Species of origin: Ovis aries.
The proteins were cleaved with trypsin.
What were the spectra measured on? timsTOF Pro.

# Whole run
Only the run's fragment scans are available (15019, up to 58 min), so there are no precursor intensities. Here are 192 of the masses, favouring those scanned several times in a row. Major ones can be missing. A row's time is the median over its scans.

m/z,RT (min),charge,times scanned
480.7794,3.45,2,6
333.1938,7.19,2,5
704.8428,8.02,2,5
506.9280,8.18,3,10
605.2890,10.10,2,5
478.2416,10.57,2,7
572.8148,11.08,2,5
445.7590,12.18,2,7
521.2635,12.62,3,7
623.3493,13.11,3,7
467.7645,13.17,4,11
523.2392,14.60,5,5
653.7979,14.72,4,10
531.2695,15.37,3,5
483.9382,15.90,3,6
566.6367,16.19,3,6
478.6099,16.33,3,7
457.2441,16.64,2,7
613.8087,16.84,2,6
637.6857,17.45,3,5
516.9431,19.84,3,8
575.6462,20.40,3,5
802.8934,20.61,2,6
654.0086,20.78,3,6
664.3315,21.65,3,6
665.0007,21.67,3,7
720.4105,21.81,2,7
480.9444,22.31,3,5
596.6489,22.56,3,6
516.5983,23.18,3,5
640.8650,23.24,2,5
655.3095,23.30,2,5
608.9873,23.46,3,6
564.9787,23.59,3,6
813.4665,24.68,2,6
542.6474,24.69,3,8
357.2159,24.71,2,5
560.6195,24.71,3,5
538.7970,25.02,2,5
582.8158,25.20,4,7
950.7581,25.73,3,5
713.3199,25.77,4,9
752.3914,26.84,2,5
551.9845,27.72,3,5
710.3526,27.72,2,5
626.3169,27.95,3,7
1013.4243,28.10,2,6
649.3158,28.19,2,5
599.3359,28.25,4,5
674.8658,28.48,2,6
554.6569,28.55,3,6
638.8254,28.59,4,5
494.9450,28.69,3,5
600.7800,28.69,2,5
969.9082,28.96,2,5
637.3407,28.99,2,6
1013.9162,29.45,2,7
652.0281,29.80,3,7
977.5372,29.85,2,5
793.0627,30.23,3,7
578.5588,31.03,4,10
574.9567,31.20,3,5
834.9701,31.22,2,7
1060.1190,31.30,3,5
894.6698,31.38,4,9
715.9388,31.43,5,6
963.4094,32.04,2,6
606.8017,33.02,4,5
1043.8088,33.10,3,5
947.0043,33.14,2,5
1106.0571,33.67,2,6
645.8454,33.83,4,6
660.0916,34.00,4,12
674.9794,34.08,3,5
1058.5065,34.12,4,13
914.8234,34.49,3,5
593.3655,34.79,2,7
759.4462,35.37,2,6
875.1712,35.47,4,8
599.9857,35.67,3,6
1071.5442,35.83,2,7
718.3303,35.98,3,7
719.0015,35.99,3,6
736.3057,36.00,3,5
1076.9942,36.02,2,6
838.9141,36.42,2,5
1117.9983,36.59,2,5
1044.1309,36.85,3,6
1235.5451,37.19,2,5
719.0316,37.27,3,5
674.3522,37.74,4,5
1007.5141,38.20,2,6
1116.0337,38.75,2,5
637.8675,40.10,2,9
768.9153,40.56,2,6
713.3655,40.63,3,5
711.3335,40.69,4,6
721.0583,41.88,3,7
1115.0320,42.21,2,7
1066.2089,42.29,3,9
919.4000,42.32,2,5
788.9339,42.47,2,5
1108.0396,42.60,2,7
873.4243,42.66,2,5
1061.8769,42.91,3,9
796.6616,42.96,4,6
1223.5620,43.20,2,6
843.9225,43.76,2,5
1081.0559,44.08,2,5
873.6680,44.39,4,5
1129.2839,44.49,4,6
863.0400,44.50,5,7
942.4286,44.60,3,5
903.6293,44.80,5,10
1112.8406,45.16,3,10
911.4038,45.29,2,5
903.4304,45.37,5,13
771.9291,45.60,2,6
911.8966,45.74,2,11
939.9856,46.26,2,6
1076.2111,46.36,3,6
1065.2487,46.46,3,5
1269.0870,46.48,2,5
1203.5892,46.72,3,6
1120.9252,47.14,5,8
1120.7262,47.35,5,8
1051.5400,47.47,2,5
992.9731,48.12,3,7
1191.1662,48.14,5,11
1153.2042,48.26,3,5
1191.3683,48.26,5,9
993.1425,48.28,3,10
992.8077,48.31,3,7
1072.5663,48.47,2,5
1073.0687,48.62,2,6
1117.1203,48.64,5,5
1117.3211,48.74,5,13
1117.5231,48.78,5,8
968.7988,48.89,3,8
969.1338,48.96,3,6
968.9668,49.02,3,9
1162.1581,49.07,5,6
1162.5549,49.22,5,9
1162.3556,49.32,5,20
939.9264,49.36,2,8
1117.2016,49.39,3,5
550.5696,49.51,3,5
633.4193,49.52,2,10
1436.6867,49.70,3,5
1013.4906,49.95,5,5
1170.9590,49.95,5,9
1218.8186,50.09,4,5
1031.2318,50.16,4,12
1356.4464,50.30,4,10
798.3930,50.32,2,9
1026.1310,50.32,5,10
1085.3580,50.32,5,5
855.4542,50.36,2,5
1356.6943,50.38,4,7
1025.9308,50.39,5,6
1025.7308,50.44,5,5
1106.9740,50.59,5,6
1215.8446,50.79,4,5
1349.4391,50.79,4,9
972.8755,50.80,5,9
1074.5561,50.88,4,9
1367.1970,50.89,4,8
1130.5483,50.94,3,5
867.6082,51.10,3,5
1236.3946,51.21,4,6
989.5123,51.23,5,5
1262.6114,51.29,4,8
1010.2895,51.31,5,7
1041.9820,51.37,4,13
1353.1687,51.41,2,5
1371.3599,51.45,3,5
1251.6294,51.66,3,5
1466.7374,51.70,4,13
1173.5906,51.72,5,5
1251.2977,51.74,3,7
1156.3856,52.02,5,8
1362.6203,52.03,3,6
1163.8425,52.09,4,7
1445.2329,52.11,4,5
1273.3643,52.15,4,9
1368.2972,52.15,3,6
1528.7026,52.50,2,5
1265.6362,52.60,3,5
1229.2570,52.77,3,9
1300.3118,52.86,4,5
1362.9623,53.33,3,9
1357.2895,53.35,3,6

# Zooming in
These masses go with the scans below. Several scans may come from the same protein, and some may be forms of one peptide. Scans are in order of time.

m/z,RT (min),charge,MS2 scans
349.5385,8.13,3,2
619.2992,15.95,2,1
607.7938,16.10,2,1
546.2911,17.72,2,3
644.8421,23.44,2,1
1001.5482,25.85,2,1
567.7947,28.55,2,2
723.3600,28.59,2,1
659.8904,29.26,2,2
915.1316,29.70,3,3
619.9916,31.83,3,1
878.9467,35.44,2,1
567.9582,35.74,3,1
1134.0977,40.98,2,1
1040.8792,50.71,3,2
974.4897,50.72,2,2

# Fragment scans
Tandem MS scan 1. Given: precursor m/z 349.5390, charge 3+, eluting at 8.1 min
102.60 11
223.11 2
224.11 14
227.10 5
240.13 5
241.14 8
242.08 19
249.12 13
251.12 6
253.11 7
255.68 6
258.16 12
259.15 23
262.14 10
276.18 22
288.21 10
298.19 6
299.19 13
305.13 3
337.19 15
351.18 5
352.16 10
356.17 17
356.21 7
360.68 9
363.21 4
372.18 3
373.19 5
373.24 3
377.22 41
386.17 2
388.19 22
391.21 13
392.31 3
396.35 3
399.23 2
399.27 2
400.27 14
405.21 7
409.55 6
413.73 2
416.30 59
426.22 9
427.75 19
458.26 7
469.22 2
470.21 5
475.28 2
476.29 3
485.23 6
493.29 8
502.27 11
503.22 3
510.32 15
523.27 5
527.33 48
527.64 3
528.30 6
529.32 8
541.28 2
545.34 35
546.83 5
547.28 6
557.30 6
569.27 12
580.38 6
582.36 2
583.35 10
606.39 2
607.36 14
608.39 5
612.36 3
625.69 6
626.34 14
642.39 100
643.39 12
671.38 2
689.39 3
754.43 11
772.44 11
Peak labels:
m/z 288.21: y2
m/z 416.30: y3
m/z 545.34: y4
m/z 642.39: y5
m/z 276.18: b2
m/z 405.21: b3
m/z 502.27: b4
m/z 399.27: y3-NH3
m/z 527.33: y4-H2O
m/z 258.16: b2-H2O
m/z 259.15: b2-NH3
m/z 388.19: b3-NH3
m/z 485.23: b4-NH3
m/z 427.75: b7-H2O(2+)
m/z 377.22: a3
m/z 227.10: int EP
m/z 503.22: int FEPE
Match: KFEPEKLR (prob. 0.98)
Protein: Calponin-1 (CNN1, Q7YRL2)

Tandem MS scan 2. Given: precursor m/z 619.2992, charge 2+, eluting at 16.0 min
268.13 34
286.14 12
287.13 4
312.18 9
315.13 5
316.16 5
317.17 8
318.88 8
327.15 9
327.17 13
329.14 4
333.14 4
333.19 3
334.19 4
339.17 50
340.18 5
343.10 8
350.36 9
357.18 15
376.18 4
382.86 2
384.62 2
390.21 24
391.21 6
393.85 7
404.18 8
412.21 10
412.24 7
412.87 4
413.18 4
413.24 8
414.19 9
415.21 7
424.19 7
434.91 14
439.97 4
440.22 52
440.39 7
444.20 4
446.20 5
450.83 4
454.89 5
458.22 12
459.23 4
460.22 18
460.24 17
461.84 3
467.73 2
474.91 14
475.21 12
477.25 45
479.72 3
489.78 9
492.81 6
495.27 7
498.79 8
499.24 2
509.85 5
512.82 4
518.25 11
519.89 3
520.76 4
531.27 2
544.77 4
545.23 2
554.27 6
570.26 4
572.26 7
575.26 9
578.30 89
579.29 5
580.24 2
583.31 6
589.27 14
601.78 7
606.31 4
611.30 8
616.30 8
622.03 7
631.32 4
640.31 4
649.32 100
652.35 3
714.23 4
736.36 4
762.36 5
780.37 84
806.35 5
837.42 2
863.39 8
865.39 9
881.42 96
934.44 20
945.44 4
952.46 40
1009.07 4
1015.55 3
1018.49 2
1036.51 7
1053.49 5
Peak labels:
m/z 333.19: y3
m/z 390.21: y4
m/z 477.25: y5
m/z 578.30: y6
m/z 649.32: y7
m/z 780.37: y8
m/z 881.42: y9
m/z 952.46: y10
m/z 1053.49: y11
m/z 286.14: b3
m/z 357.18: b4
m/z 458.22: b5
m/z 589.27: b6
m/z 316.16: y3-NH3
m/z 459.23: y5-H2O
m/z 460.22: y5-NH3
m/z 631.32: y7-H2O
m/z 762.36: y8-H2O
m/z 863.39: y9-H2O
m/z 934.44: y10-H2O
m/z 467.73: y10-H2O(2+)
m/z 518.25: y11-H2O(2+)
m/z 268.13: b3-H2O
m/z 339.17: b4-H2O
m/z 440.22: b5-H2O
m/z 333.14: int TSGS
Match: [Acetyl]-AATATMATSGSAR (prob. 0.99)
Protein: Uncharacterized protein (EIF4A3, A0AC11DPP1)

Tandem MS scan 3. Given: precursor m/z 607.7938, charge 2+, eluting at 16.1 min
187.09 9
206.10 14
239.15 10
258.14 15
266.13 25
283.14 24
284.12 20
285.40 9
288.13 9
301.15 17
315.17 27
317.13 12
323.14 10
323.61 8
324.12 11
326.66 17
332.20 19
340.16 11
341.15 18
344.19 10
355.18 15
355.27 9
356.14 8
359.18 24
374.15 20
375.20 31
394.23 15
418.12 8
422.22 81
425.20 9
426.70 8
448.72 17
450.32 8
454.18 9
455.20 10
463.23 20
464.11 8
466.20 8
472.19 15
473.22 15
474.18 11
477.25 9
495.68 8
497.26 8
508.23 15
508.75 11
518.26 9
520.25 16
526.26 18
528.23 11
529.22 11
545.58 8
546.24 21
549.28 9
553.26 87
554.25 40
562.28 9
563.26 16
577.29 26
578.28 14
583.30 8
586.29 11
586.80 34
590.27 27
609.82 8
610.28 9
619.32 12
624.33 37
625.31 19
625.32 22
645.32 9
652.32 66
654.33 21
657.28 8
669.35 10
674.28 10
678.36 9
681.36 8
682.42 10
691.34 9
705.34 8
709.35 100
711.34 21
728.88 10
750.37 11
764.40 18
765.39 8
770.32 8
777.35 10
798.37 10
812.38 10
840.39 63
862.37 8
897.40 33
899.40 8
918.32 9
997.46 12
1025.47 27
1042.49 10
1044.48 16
Peak labels: no assignments
Match: unidentified

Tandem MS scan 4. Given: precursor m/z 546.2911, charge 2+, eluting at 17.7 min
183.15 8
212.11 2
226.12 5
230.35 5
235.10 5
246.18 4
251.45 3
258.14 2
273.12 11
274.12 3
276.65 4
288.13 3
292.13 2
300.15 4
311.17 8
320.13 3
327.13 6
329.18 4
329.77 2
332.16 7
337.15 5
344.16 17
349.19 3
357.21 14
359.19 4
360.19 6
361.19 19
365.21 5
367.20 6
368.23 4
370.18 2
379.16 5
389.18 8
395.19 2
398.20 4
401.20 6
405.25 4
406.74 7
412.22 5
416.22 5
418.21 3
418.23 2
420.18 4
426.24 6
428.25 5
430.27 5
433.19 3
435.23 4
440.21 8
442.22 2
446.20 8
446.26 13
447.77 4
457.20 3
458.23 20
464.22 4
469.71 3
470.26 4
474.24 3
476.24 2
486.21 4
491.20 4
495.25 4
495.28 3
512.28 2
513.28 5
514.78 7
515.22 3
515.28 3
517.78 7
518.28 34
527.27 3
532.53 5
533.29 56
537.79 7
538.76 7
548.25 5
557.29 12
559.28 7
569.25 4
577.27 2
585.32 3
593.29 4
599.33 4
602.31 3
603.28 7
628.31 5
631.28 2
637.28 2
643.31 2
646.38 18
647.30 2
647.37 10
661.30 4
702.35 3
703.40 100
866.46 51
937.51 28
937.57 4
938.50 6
Peak labels:
m/z 246.18: y2
m/z 446.26: y4
m/z 533.29: y5
m/z 646.38: y6
m/z 703.40: y7
m/z 866.46: y8
m/z 517.78: y10(2+)
m/z 226.12: b3
m/z 389.18: b4
m/z 446.20: b5
m/z 559.28: b6
m/z 357.21: y3-H2O
m/z 428.25: y4-H2O
m/z 515.28: y5-H2O
m/z 258.14: y5-H2O(2+)
m/z 628.31: b7-H2O
m/z 361.19: a4
m/z 418.21: a5
m/z 292.13: int AYG
m/z 300.15: int AEV
m/z 401.20: int LSAE
Match: GPAYGLSAEVK (prob. 0.99)
Protein: Calponin-1 (CNN1, Q7YRL2)

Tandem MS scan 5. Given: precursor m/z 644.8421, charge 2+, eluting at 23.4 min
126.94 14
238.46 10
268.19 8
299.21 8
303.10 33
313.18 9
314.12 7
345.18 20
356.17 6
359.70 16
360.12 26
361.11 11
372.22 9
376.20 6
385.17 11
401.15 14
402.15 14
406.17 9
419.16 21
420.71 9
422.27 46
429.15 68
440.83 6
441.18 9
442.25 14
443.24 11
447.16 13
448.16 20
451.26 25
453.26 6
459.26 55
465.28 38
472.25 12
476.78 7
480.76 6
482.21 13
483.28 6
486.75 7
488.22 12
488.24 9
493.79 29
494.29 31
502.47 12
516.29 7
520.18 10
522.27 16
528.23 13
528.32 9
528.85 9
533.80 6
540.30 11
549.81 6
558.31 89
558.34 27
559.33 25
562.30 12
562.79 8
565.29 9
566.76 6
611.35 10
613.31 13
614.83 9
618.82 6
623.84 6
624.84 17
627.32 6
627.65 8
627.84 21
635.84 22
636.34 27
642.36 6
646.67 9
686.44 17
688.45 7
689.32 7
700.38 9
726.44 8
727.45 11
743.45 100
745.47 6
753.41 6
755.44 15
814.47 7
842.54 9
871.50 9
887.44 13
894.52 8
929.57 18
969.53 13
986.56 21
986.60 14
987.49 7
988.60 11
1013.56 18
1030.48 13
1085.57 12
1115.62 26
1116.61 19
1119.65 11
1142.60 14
Peak labels:
m/z 459.26: y5
m/z 558.34: y6
m/z 686.44: y7
m/z 743.45: y8
m/z 372.22: y8(2+)
m/z 842.54: y9
m/z 929.57: y10
m/z 465.28: y10(2+)
m/z 986.56: y11
m/z 493.79: y11(2+)
m/z 1115.62: y12
m/z 558.31: y12(2+)
m/z 303.10: b2
m/z 360.12: b3
m/z 447.16: b4
m/z 887.44: b9
m/z 442.25: y5-NH3
m/z 726.44: y8-NH3
m/z 429.15: b4-H2O
m/z 419.16: a4
m/z 635.84: prec-H2O(2+)
m/z 494.29: y11(2+) 13C
m/z 636.34: prec-H2O(2+) 13C
Match: [Acetyl]-MEGSVGKVGGLGR (prob. 0.99)
Protein: Sepiapterin reductase (SPR, A0AC11B7K8)

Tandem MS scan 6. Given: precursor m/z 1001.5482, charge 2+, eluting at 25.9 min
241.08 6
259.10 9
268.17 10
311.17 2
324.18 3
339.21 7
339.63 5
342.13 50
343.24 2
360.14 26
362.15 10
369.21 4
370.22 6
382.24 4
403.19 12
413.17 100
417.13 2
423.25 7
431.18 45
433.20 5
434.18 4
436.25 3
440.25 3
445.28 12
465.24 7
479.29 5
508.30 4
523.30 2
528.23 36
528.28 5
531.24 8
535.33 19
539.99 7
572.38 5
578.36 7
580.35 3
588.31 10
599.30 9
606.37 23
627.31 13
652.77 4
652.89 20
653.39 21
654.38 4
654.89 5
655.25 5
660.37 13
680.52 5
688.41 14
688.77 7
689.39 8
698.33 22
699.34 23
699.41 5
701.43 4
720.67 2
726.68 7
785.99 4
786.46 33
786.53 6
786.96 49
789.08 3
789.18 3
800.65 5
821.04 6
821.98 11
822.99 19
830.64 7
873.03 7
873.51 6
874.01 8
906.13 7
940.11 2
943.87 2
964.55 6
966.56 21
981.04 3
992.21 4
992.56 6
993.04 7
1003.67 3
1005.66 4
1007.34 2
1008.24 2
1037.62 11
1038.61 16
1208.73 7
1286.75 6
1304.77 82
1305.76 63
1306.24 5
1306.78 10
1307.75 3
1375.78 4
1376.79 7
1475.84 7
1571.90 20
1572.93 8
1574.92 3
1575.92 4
Peak labels:
m/z 343.24: y3
m/z 572.38: y5
m/z 701.43: y6
m/z 966.56: y9
m/z 1037.62: y10
m/z 1304.77: y13
m/z 652.89: y13(2+)
m/z 1375.78: y14
m/z 688.41: y14(2+)
m/z 1571.90: y16
m/z 786.46: y16(2+)
m/z 821.98: y17(2+)
m/z 259.10: b2
m/z 360.14: b3
m/z 431.18: b4
m/z 528.23: b5
m/z 627.31: b6
m/z 698.33: b7
m/z 1286.75: y13-H2O
m/z 241.08: b2-H2O
m/z 342.13: b3-H2O
m/z 413.17: b4-H2O
m/z 403.19: a4
m/z 599.30: a6
m/z 992.56: prec-H2O(2+)
m/z 993.04: prec-NH3(2+)
m/z 268.17: int APV
m/z 369.21: int TAPV
m/z 436.25: int PVAPA
m/z 535.33: int PVAPAV
m/z 653.39: y13(2+) 13C
m/z 786.96: y16(2+) 13C
m/z 1376.79: y14 13C
Match: [Acetyl]-SETAPVAPAVAPPAEKTPVK (prob. 0.99)
Protein: H1.2 linker histone, cluster member (H1-2, A0AC11B3Q2)

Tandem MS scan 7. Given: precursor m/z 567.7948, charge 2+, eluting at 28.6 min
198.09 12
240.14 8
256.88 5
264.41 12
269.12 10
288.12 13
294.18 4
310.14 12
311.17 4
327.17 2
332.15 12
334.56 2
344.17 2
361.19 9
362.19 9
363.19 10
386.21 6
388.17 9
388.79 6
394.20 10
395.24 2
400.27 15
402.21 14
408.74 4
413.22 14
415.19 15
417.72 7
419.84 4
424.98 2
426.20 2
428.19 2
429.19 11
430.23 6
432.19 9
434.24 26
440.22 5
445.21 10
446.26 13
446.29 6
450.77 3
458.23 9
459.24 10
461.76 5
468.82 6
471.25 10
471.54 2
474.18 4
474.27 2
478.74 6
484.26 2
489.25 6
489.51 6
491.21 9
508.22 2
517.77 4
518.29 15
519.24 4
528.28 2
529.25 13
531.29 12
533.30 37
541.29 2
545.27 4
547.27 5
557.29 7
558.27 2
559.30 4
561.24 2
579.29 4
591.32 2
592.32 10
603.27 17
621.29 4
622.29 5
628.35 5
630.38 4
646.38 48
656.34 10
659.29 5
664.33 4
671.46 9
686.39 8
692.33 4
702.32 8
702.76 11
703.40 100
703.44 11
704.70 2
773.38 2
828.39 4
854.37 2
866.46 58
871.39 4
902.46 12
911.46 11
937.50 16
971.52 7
Against scan 4, this peptide measures about 43.01 Da heavier. Recurring here: scan 4's y4, y5, y6, y7 and y8. Moved by the same mass: that scan's b3 to 269.12, b4 to 432.19.
Peak labels:
m/z 446.26: y4
m/z 533.30: y5
m/z 646.38: y6
m/z 703.40: y7
m/z 866.46: y8
m/z 937.50: y9
m/z 198.09: b2
m/z 269.12: b3
m/z 432.19: b4
m/z 686.39: y7-NH3
m/z 871.39: b9-H2O
m/z 288.12: int SAE
Match: [Carbamyl]-GPAYGLSAEVK (prob. 0.80)
Protein: Calponin-1 (CNN1, Q7YRL2), if the peptide is right

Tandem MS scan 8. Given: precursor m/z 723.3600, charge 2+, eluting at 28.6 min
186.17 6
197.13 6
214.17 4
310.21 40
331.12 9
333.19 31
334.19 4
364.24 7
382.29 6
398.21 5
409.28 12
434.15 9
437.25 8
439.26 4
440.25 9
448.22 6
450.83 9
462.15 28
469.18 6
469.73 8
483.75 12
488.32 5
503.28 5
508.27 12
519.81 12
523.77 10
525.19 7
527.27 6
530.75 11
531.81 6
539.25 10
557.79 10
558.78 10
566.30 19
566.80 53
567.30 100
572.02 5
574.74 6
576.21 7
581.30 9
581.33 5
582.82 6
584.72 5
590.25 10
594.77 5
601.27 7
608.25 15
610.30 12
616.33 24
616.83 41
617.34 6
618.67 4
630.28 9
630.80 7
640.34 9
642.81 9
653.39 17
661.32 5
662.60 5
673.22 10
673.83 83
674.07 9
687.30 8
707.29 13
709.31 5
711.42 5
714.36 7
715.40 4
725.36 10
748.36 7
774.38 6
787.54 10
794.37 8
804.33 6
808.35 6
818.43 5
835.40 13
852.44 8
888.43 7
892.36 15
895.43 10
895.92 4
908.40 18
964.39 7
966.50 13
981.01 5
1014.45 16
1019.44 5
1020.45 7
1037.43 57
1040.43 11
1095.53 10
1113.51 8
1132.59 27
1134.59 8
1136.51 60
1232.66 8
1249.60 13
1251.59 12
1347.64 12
Peak labels:
m/z 333.19: y2
m/z 448.22: y3
m/z 608.25: y4
m/z 794.37: y6
m/z 908.40: y7
m/z 1037.43: y8
m/z 1136.51: y9
m/z 1249.60: y10
m/z 673.83: y11(2+)
m/z 197.13: b2
m/z 310.21: b3
m/z 409.28: b4
m/z 1113.51: b10
m/z 590.25: y4-H2O
m/z 1019.44: y8-H2O
m/z 1095.53: b10-H2O
m/z 714.36: prec-H2O(2+)
m/z 462.15: int C[Carbamidomethyl]DW
m/z 640.34: int PIVENS
Match: VPIVENSVC[Carbamidomethyl]DWK (prob. 0.99)
Protein: Tryptase-2 (Q9XSM2)

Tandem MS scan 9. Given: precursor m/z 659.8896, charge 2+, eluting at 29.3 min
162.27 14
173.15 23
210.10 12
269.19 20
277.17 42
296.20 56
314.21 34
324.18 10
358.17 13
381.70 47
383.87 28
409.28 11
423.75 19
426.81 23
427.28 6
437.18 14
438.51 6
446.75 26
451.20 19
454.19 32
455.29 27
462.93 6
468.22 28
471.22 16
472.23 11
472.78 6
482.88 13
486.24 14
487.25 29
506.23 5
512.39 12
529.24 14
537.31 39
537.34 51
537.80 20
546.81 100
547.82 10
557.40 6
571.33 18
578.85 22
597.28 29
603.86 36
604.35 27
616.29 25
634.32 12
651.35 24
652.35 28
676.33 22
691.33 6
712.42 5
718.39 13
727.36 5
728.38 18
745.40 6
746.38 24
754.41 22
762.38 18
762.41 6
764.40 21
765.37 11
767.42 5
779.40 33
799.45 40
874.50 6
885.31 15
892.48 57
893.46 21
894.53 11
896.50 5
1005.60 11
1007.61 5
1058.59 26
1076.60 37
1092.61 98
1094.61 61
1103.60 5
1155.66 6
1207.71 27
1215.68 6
Peak labels:
m/z 537.31: y4
m/z 651.35: y5
m/z 779.40: y6
m/z 892.48: y7
m/z 446.75: y7(2+)
m/z 1092.61: y9
m/z 546.81: y9(2+)
m/z 314.21: b3
m/z 427.28: b4
m/z 634.32: y5-NH3
m/z 762.38: y6-NH3
m/z 381.70: y6-NH3(2+)
m/z 537.80: y9-H2O(2+)
m/z 296.20: b3-H2O
m/z 409.28: b4-H2O
m/z 1155.66: b10-NH3
Match: LLSLLQNDKFK (prob. 0.99)
Protein: Sepiapterin reductase (SPR, A0AC11B7K8)

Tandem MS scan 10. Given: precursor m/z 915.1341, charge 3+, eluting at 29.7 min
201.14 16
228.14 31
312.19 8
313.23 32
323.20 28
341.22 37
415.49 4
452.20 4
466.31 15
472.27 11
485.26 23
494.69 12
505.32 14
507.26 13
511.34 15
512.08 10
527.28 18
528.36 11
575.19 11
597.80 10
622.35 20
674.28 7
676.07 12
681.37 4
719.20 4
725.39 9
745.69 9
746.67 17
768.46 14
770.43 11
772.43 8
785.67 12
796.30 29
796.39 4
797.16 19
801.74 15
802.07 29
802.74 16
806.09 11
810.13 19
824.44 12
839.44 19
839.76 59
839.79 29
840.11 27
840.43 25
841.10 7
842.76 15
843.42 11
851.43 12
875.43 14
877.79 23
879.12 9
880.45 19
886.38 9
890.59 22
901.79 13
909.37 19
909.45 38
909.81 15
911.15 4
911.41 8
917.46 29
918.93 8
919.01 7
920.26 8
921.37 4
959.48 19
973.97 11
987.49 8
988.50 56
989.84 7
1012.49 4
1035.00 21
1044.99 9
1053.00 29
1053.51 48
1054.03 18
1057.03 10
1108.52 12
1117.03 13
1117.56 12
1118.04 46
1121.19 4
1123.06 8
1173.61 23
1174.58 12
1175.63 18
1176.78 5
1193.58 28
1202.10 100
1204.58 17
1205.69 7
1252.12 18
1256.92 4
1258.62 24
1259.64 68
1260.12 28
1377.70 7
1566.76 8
Peak labels:
m/z 824.44: y7
m/z 1012.49: y9
m/z 851.43: y15(2+)
m/z 987.49: y18(2+)
m/z 1053.00: y19(2+)
m/z 1117.03: y20(2+)
m/z 1202.10: y22(2+)
m/z 1258.62: y23(2+)
m/z 228.14: b2
m/z 341.22: b3
m/z 770.43: b7
m/z 472.27: y4-NH3
m/z 1108.52: y20-NH3(2+)
m/z 1193.58: y22-NH3(2+)
m/z 323.20: b3-H2O
m/z 622.35: b6-NH3
m/z 313.23: a3
m/z 909.45: prec-NH3(3+)
m/z 1053.51: y19(2+) 13C
Match: NIIGLQMGTNKFASQQGMTAYGTRR (prob. 0.90)
Protein: Calponin-1 (CNN1, Q7YRL2)

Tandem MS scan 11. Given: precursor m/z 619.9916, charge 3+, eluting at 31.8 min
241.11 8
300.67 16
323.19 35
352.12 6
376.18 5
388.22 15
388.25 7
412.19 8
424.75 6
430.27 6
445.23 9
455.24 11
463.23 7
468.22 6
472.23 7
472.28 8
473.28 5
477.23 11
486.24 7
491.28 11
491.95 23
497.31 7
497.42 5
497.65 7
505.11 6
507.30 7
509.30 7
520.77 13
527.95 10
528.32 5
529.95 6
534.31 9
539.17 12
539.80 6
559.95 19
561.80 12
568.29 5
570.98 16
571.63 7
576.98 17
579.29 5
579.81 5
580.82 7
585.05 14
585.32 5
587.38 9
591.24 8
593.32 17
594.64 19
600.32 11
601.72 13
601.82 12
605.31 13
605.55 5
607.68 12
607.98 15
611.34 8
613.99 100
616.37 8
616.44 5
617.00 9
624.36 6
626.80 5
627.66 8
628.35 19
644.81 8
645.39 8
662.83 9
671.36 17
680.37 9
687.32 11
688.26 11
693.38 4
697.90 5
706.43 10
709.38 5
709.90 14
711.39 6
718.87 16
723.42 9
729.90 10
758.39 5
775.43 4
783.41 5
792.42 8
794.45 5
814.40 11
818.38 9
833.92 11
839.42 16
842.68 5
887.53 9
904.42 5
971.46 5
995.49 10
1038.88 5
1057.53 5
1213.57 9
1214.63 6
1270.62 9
Peak labels:
m/z 645.39: y6
m/z 323.19: y6(2+)
m/z 601.82: y10(2+)
m/z 491.28: y12(3+)
m/z 971.46: b7
m/z 1213.57: b9
m/z 1270.62: b10
m/z 628.35: y6-NH3
m/z 671.36: y11-NH3(2+)
m/z 792.42: y13-NH3(2+)
m/z 477.23: b7-H2O(2+)
m/z 626.80: b10-H2O(2+)
m/z 833.92: b14-NH3(2+)
m/z 613.99: prec-H2O(3+)
m/z 472.23: int REW
m/z 585.32: int LREW
Match: EQELREWIEGVTGRR (prob. 0.90)
Protein: Calponin-1 (CNN1, Q7YRL2)

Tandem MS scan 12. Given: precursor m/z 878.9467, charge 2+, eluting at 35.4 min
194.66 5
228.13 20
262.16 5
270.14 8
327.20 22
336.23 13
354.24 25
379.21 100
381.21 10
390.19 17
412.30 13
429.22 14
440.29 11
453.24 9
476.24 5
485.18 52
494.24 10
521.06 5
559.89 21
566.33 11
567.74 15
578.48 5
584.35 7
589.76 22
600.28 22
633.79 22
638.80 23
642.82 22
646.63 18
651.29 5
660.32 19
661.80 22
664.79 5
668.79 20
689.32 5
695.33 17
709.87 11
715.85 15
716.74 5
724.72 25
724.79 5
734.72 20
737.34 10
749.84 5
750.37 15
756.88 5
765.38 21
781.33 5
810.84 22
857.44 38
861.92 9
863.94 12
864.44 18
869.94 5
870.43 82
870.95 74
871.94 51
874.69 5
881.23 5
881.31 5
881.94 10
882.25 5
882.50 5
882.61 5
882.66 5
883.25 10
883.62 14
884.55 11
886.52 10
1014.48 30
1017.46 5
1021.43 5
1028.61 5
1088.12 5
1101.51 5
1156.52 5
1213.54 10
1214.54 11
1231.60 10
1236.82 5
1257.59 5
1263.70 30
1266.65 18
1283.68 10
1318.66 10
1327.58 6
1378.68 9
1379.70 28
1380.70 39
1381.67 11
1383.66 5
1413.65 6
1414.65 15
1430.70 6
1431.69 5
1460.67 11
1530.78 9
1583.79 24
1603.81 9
Peak labels:
m/z 379.21: y3
m/z 494.24: y4
m/z 1430.70: y13
m/z 715.85: y13(2+)
m/z 765.38: y14(2+)
m/z 228.13: b2
m/z 327.20: b3
m/z 440.29: b4
m/z 584.35: b6
m/z 1378.68: b13
m/z 1156.52: y10-NH3
m/z 1213.54: y11-NH3
m/z 1413.65: y13-NH3
m/z 756.88: y14-NH3(2+)
m/z 566.33: b6-H2O
m/z 869.94: prec-H2O(2+)
m/z 870.43: prec-NH3(2+)
m/z 1214.54: y11-NH3 13C
Match: NIVLSGGSTMFRDFGR (prob. 0.90)
Protein: Uncharacterized protein (JEQ12_009660, A0A6P3YG29)

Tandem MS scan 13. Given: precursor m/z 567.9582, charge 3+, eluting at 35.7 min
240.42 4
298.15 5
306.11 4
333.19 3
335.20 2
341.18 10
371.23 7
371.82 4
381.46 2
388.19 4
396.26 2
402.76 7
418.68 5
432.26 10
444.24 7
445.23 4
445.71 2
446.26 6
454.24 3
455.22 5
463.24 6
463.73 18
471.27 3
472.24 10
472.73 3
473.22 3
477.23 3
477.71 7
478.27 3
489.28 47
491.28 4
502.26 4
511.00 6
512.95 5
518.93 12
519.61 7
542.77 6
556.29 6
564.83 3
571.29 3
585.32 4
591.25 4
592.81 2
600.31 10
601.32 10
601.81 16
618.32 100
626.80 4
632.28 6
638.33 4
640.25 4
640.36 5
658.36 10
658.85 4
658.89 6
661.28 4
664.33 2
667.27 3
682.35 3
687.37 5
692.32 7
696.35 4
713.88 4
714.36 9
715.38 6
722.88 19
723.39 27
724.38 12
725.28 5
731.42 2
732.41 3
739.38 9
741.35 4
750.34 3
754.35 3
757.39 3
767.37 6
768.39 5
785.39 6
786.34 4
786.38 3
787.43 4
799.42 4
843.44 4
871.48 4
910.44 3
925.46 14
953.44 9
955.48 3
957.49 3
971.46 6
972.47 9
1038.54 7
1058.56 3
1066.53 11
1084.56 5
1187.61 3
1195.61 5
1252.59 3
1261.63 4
Peak labels:
m/z 333.19: y3
m/z 432.26: y4
m/z 489.28: y5
m/z 618.32: y6
m/z 601.81: y10(2+)
m/z 658.36: y11(2+)
m/z 722.88: y12(2+)
m/z 785.39: b6
m/z 971.46: b7
m/z 1084.56: b8
m/z 542.77: b8(2+)
m/z 471.27: y5-H2O
m/z 600.31: y6-H2O
m/z 592.81: y10-H2O(2+)
m/z 713.88: y12-H2O(2+)
m/z 714.36: y12-NH3(2+)
m/z 638.33: b5-H2O
m/z 767.37: b6-H2O
m/z 953.44: b7-H2O
m/z 477.23: b7-H2O(2+)
m/z 477.71: b7-NH3(2+)
m/z 1066.53: b8-H2O
m/z 1252.59: b10-H2O
m/z 626.80: b10-H2O(2+)
m/z 757.39: a6
m/z 585.32: int LREW
m/z 723.39: y12(2+) 13C
Match: EQELREWIEGVTGR (prob. 0.99)
Protein: Calponin-1 (CNN1, Q7YRL2)

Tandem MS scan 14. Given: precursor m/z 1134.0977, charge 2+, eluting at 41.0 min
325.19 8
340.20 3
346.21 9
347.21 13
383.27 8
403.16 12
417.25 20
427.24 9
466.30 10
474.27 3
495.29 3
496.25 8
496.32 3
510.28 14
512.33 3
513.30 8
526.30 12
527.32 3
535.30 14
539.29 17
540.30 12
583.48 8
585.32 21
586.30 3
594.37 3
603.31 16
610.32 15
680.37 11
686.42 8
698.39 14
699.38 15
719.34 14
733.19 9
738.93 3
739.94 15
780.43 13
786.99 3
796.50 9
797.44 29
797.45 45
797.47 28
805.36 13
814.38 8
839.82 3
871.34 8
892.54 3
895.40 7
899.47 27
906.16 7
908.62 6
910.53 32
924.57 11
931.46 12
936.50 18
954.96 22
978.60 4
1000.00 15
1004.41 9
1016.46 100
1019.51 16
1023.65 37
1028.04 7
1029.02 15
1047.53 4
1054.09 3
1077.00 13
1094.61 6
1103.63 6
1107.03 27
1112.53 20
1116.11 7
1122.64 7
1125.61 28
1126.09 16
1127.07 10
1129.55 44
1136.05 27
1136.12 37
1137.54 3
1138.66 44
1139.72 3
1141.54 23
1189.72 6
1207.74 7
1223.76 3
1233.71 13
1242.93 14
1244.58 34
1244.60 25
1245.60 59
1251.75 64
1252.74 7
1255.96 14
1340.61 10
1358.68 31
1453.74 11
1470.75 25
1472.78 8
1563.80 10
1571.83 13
Peak labels:
m/z 346.21: y3
m/z 417.25: y4
m/z 603.31: y6
m/z 805.36: y8
m/z 1016.46: y10
m/z 1129.55: y11
m/z 1244.58: y12
m/z 1470.75: y14
m/z 1028.04: y21(2+)
m/z 526.30: b6
m/z 698.39: b8
m/z 797.45: b9
m/z 910.53: b10
m/z 1023.65: b11
m/z 1138.66: b12
m/z 1251.75: b13
m/z 586.30: y6-NH3
m/z 1112.53: y11-NH3
m/z 1340.61: y13-NH3
m/z 1453.74: y14-NH3
m/z 1019.51: y21-NH3(2+)
m/z 610.32: b7-NH3
m/z 680.37: b8-H2O
m/z 780.43: b9-NH3
m/z 892.54: b10-H2O
m/z 1233.71: b13-H2O
m/z 1125.61: prec-NH3(2+)
m/z 325.19: int LPN
Match: LVGQGATAVLLDLPNSDGEAQAK (prob. 0.99)
Protein: 3-hydroxyacyl-CoA dehydrogenase type-2 (JEQ12_019946, A0A836CP05)

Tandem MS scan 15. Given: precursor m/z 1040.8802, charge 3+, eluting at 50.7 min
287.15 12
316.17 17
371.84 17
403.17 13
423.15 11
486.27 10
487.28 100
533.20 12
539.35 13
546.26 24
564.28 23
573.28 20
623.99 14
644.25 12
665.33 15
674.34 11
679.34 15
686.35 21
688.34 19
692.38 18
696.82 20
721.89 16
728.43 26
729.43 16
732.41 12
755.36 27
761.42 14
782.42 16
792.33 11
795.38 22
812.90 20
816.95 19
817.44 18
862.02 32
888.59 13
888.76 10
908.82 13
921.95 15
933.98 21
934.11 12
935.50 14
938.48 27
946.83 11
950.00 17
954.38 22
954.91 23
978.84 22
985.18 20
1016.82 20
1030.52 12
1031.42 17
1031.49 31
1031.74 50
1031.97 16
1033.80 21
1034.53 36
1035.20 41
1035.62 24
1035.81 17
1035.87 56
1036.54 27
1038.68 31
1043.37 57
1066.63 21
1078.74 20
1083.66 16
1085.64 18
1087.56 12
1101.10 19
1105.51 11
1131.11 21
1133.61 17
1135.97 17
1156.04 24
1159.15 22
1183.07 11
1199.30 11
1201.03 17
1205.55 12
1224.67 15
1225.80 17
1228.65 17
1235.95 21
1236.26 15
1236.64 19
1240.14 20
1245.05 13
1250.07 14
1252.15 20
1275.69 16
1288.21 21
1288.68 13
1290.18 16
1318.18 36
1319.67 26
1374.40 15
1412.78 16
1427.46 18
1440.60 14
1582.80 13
Peak labels:
m/z 487.28: y5
m/z 728.43: y7
m/z 1083.66: y10
m/z 816.95: y14(2+)
m/z 546.26: b5
m/z 792.33: b7
m/z 1205.55: b11
m/z 688.34: b13(2+)
m/z 1066.63: y10-NH3
m/z 679.34: b13-H2O(2+)
m/z 1035.20: prec-NH3(3+)
Match: IGNNFMDGLKDGIILC[Carbamidomethyl]EFINKLQPGSVK (prob. 0.90)
Protein: Calponin-1 (CNN1, Q7YRL2)

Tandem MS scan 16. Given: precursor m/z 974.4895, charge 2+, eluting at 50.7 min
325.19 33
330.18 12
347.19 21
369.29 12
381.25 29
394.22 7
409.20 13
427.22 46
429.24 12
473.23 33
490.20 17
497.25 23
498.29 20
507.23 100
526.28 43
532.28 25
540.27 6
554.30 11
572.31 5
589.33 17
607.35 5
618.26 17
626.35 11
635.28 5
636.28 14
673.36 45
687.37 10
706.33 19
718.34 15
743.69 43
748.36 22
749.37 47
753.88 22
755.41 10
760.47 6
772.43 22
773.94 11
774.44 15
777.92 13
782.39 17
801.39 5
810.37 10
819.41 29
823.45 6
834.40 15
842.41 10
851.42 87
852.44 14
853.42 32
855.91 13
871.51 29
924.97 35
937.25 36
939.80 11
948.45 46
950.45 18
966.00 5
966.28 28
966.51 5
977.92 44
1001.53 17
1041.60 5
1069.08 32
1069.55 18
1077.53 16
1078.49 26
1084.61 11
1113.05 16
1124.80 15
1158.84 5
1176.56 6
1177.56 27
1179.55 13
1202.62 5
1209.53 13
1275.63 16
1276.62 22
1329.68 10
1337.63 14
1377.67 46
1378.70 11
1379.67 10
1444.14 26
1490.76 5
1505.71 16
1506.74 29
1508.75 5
Peak labels:
m/z 347.19: y3
m/z 507.23: y4
m/z 635.28: y5
m/z 748.36: y6
m/z 819.41: y7
m/z 948.45: y8
m/z 1176.56: y10
m/z 1275.63: y11
m/z 1505.71: y13
m/z 851.42: y15(2+)
m/z 924.97: y16(2+)
m/z 572.31: b5
m/z 673.36: b6
m/z 772.43: b7
m/z 871.51: b8
m/z 490.20: y4-NH3
m/z 618.26: y5-NH3
m/z 801.39: y7-H2O
m/z 842.41: y15-H2O(2+)
m/z 554.30: b5-H2O
m/z 427.22: int PVET
m/z 429.24: int VETV
m/z 1276.62: y11 13C
Match: VFPVETVVEEAIQC[Carbamidomethyl]AEK (prob. 0.99)
Protein: Enoyl-CoA hydratase, mitochondrial (JEQ12_011796, A0A6P7DD85)

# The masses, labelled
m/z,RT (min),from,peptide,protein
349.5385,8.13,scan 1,KFEPEKLR,CNN1
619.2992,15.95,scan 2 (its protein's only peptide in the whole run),[Acetyl]-AATATMATSGSAR,EIF4A3 (rests on one peptide)
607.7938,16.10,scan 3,unassigned,-
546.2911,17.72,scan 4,GPAYGLSAEVK,CNN1
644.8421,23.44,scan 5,[Acetyl]-MEGSVGKVGGLGR,SPR
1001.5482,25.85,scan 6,[Acetyl]-SETAPVAPAVAPPAEKTPVK,H1-2
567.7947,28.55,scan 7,[Carbamyl]-GPAYGLSAEVK (uncertain),"CNN1, if the peptide is right"
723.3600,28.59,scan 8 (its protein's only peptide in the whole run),VPIVENSVC[Carbamidomethyl]DWK,Tryptase-2 (Q9XSM2) (rests on one peptide)
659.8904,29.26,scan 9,LLSLLQNDKFK,SPR
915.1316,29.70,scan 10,NIIGLQMGTNKFASQQGMTAYGTRR,CNN1
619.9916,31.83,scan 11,EQELREWIEGVTGRR,CNN1
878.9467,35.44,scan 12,NIVLSGGSTMFRDFGR,Uncharacterized protein (A0A6P3YG29)
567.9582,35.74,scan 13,EQELREWIEGVTGR,CNN1
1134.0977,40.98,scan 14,LVGQGATAVLLDLPNSDGEAQAK,3-hydroxyacyl-CoA dehydrogenase type-2 (A0A836CP05)
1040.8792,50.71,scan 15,IGNNFMDGLKDGIILC[Carbamidomethyl]EFINKLQPGSVK,CNN1
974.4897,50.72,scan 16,VFPVETVVEEAIQC[Carbamidomethyl]AEK,"Enoyl-CoA hydratase, mitochondrial (A0A6P7DD85)"

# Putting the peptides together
- Scans 1, 4, 10, 11, 13 and 15: 6 peptides of Calponin-1 (CNN1, Q7YRL2). These scans cover residues 9-19, 31-73, 151-158 and 162-186 of its 297 residues. Scan 7 may belong here too.
- Scans 5 and 9: 2 peptides of Sepiapterin reductase (SPR, A0AC11B7K8). These scans cover residues 1-13 and 247-257 of its 267 residues.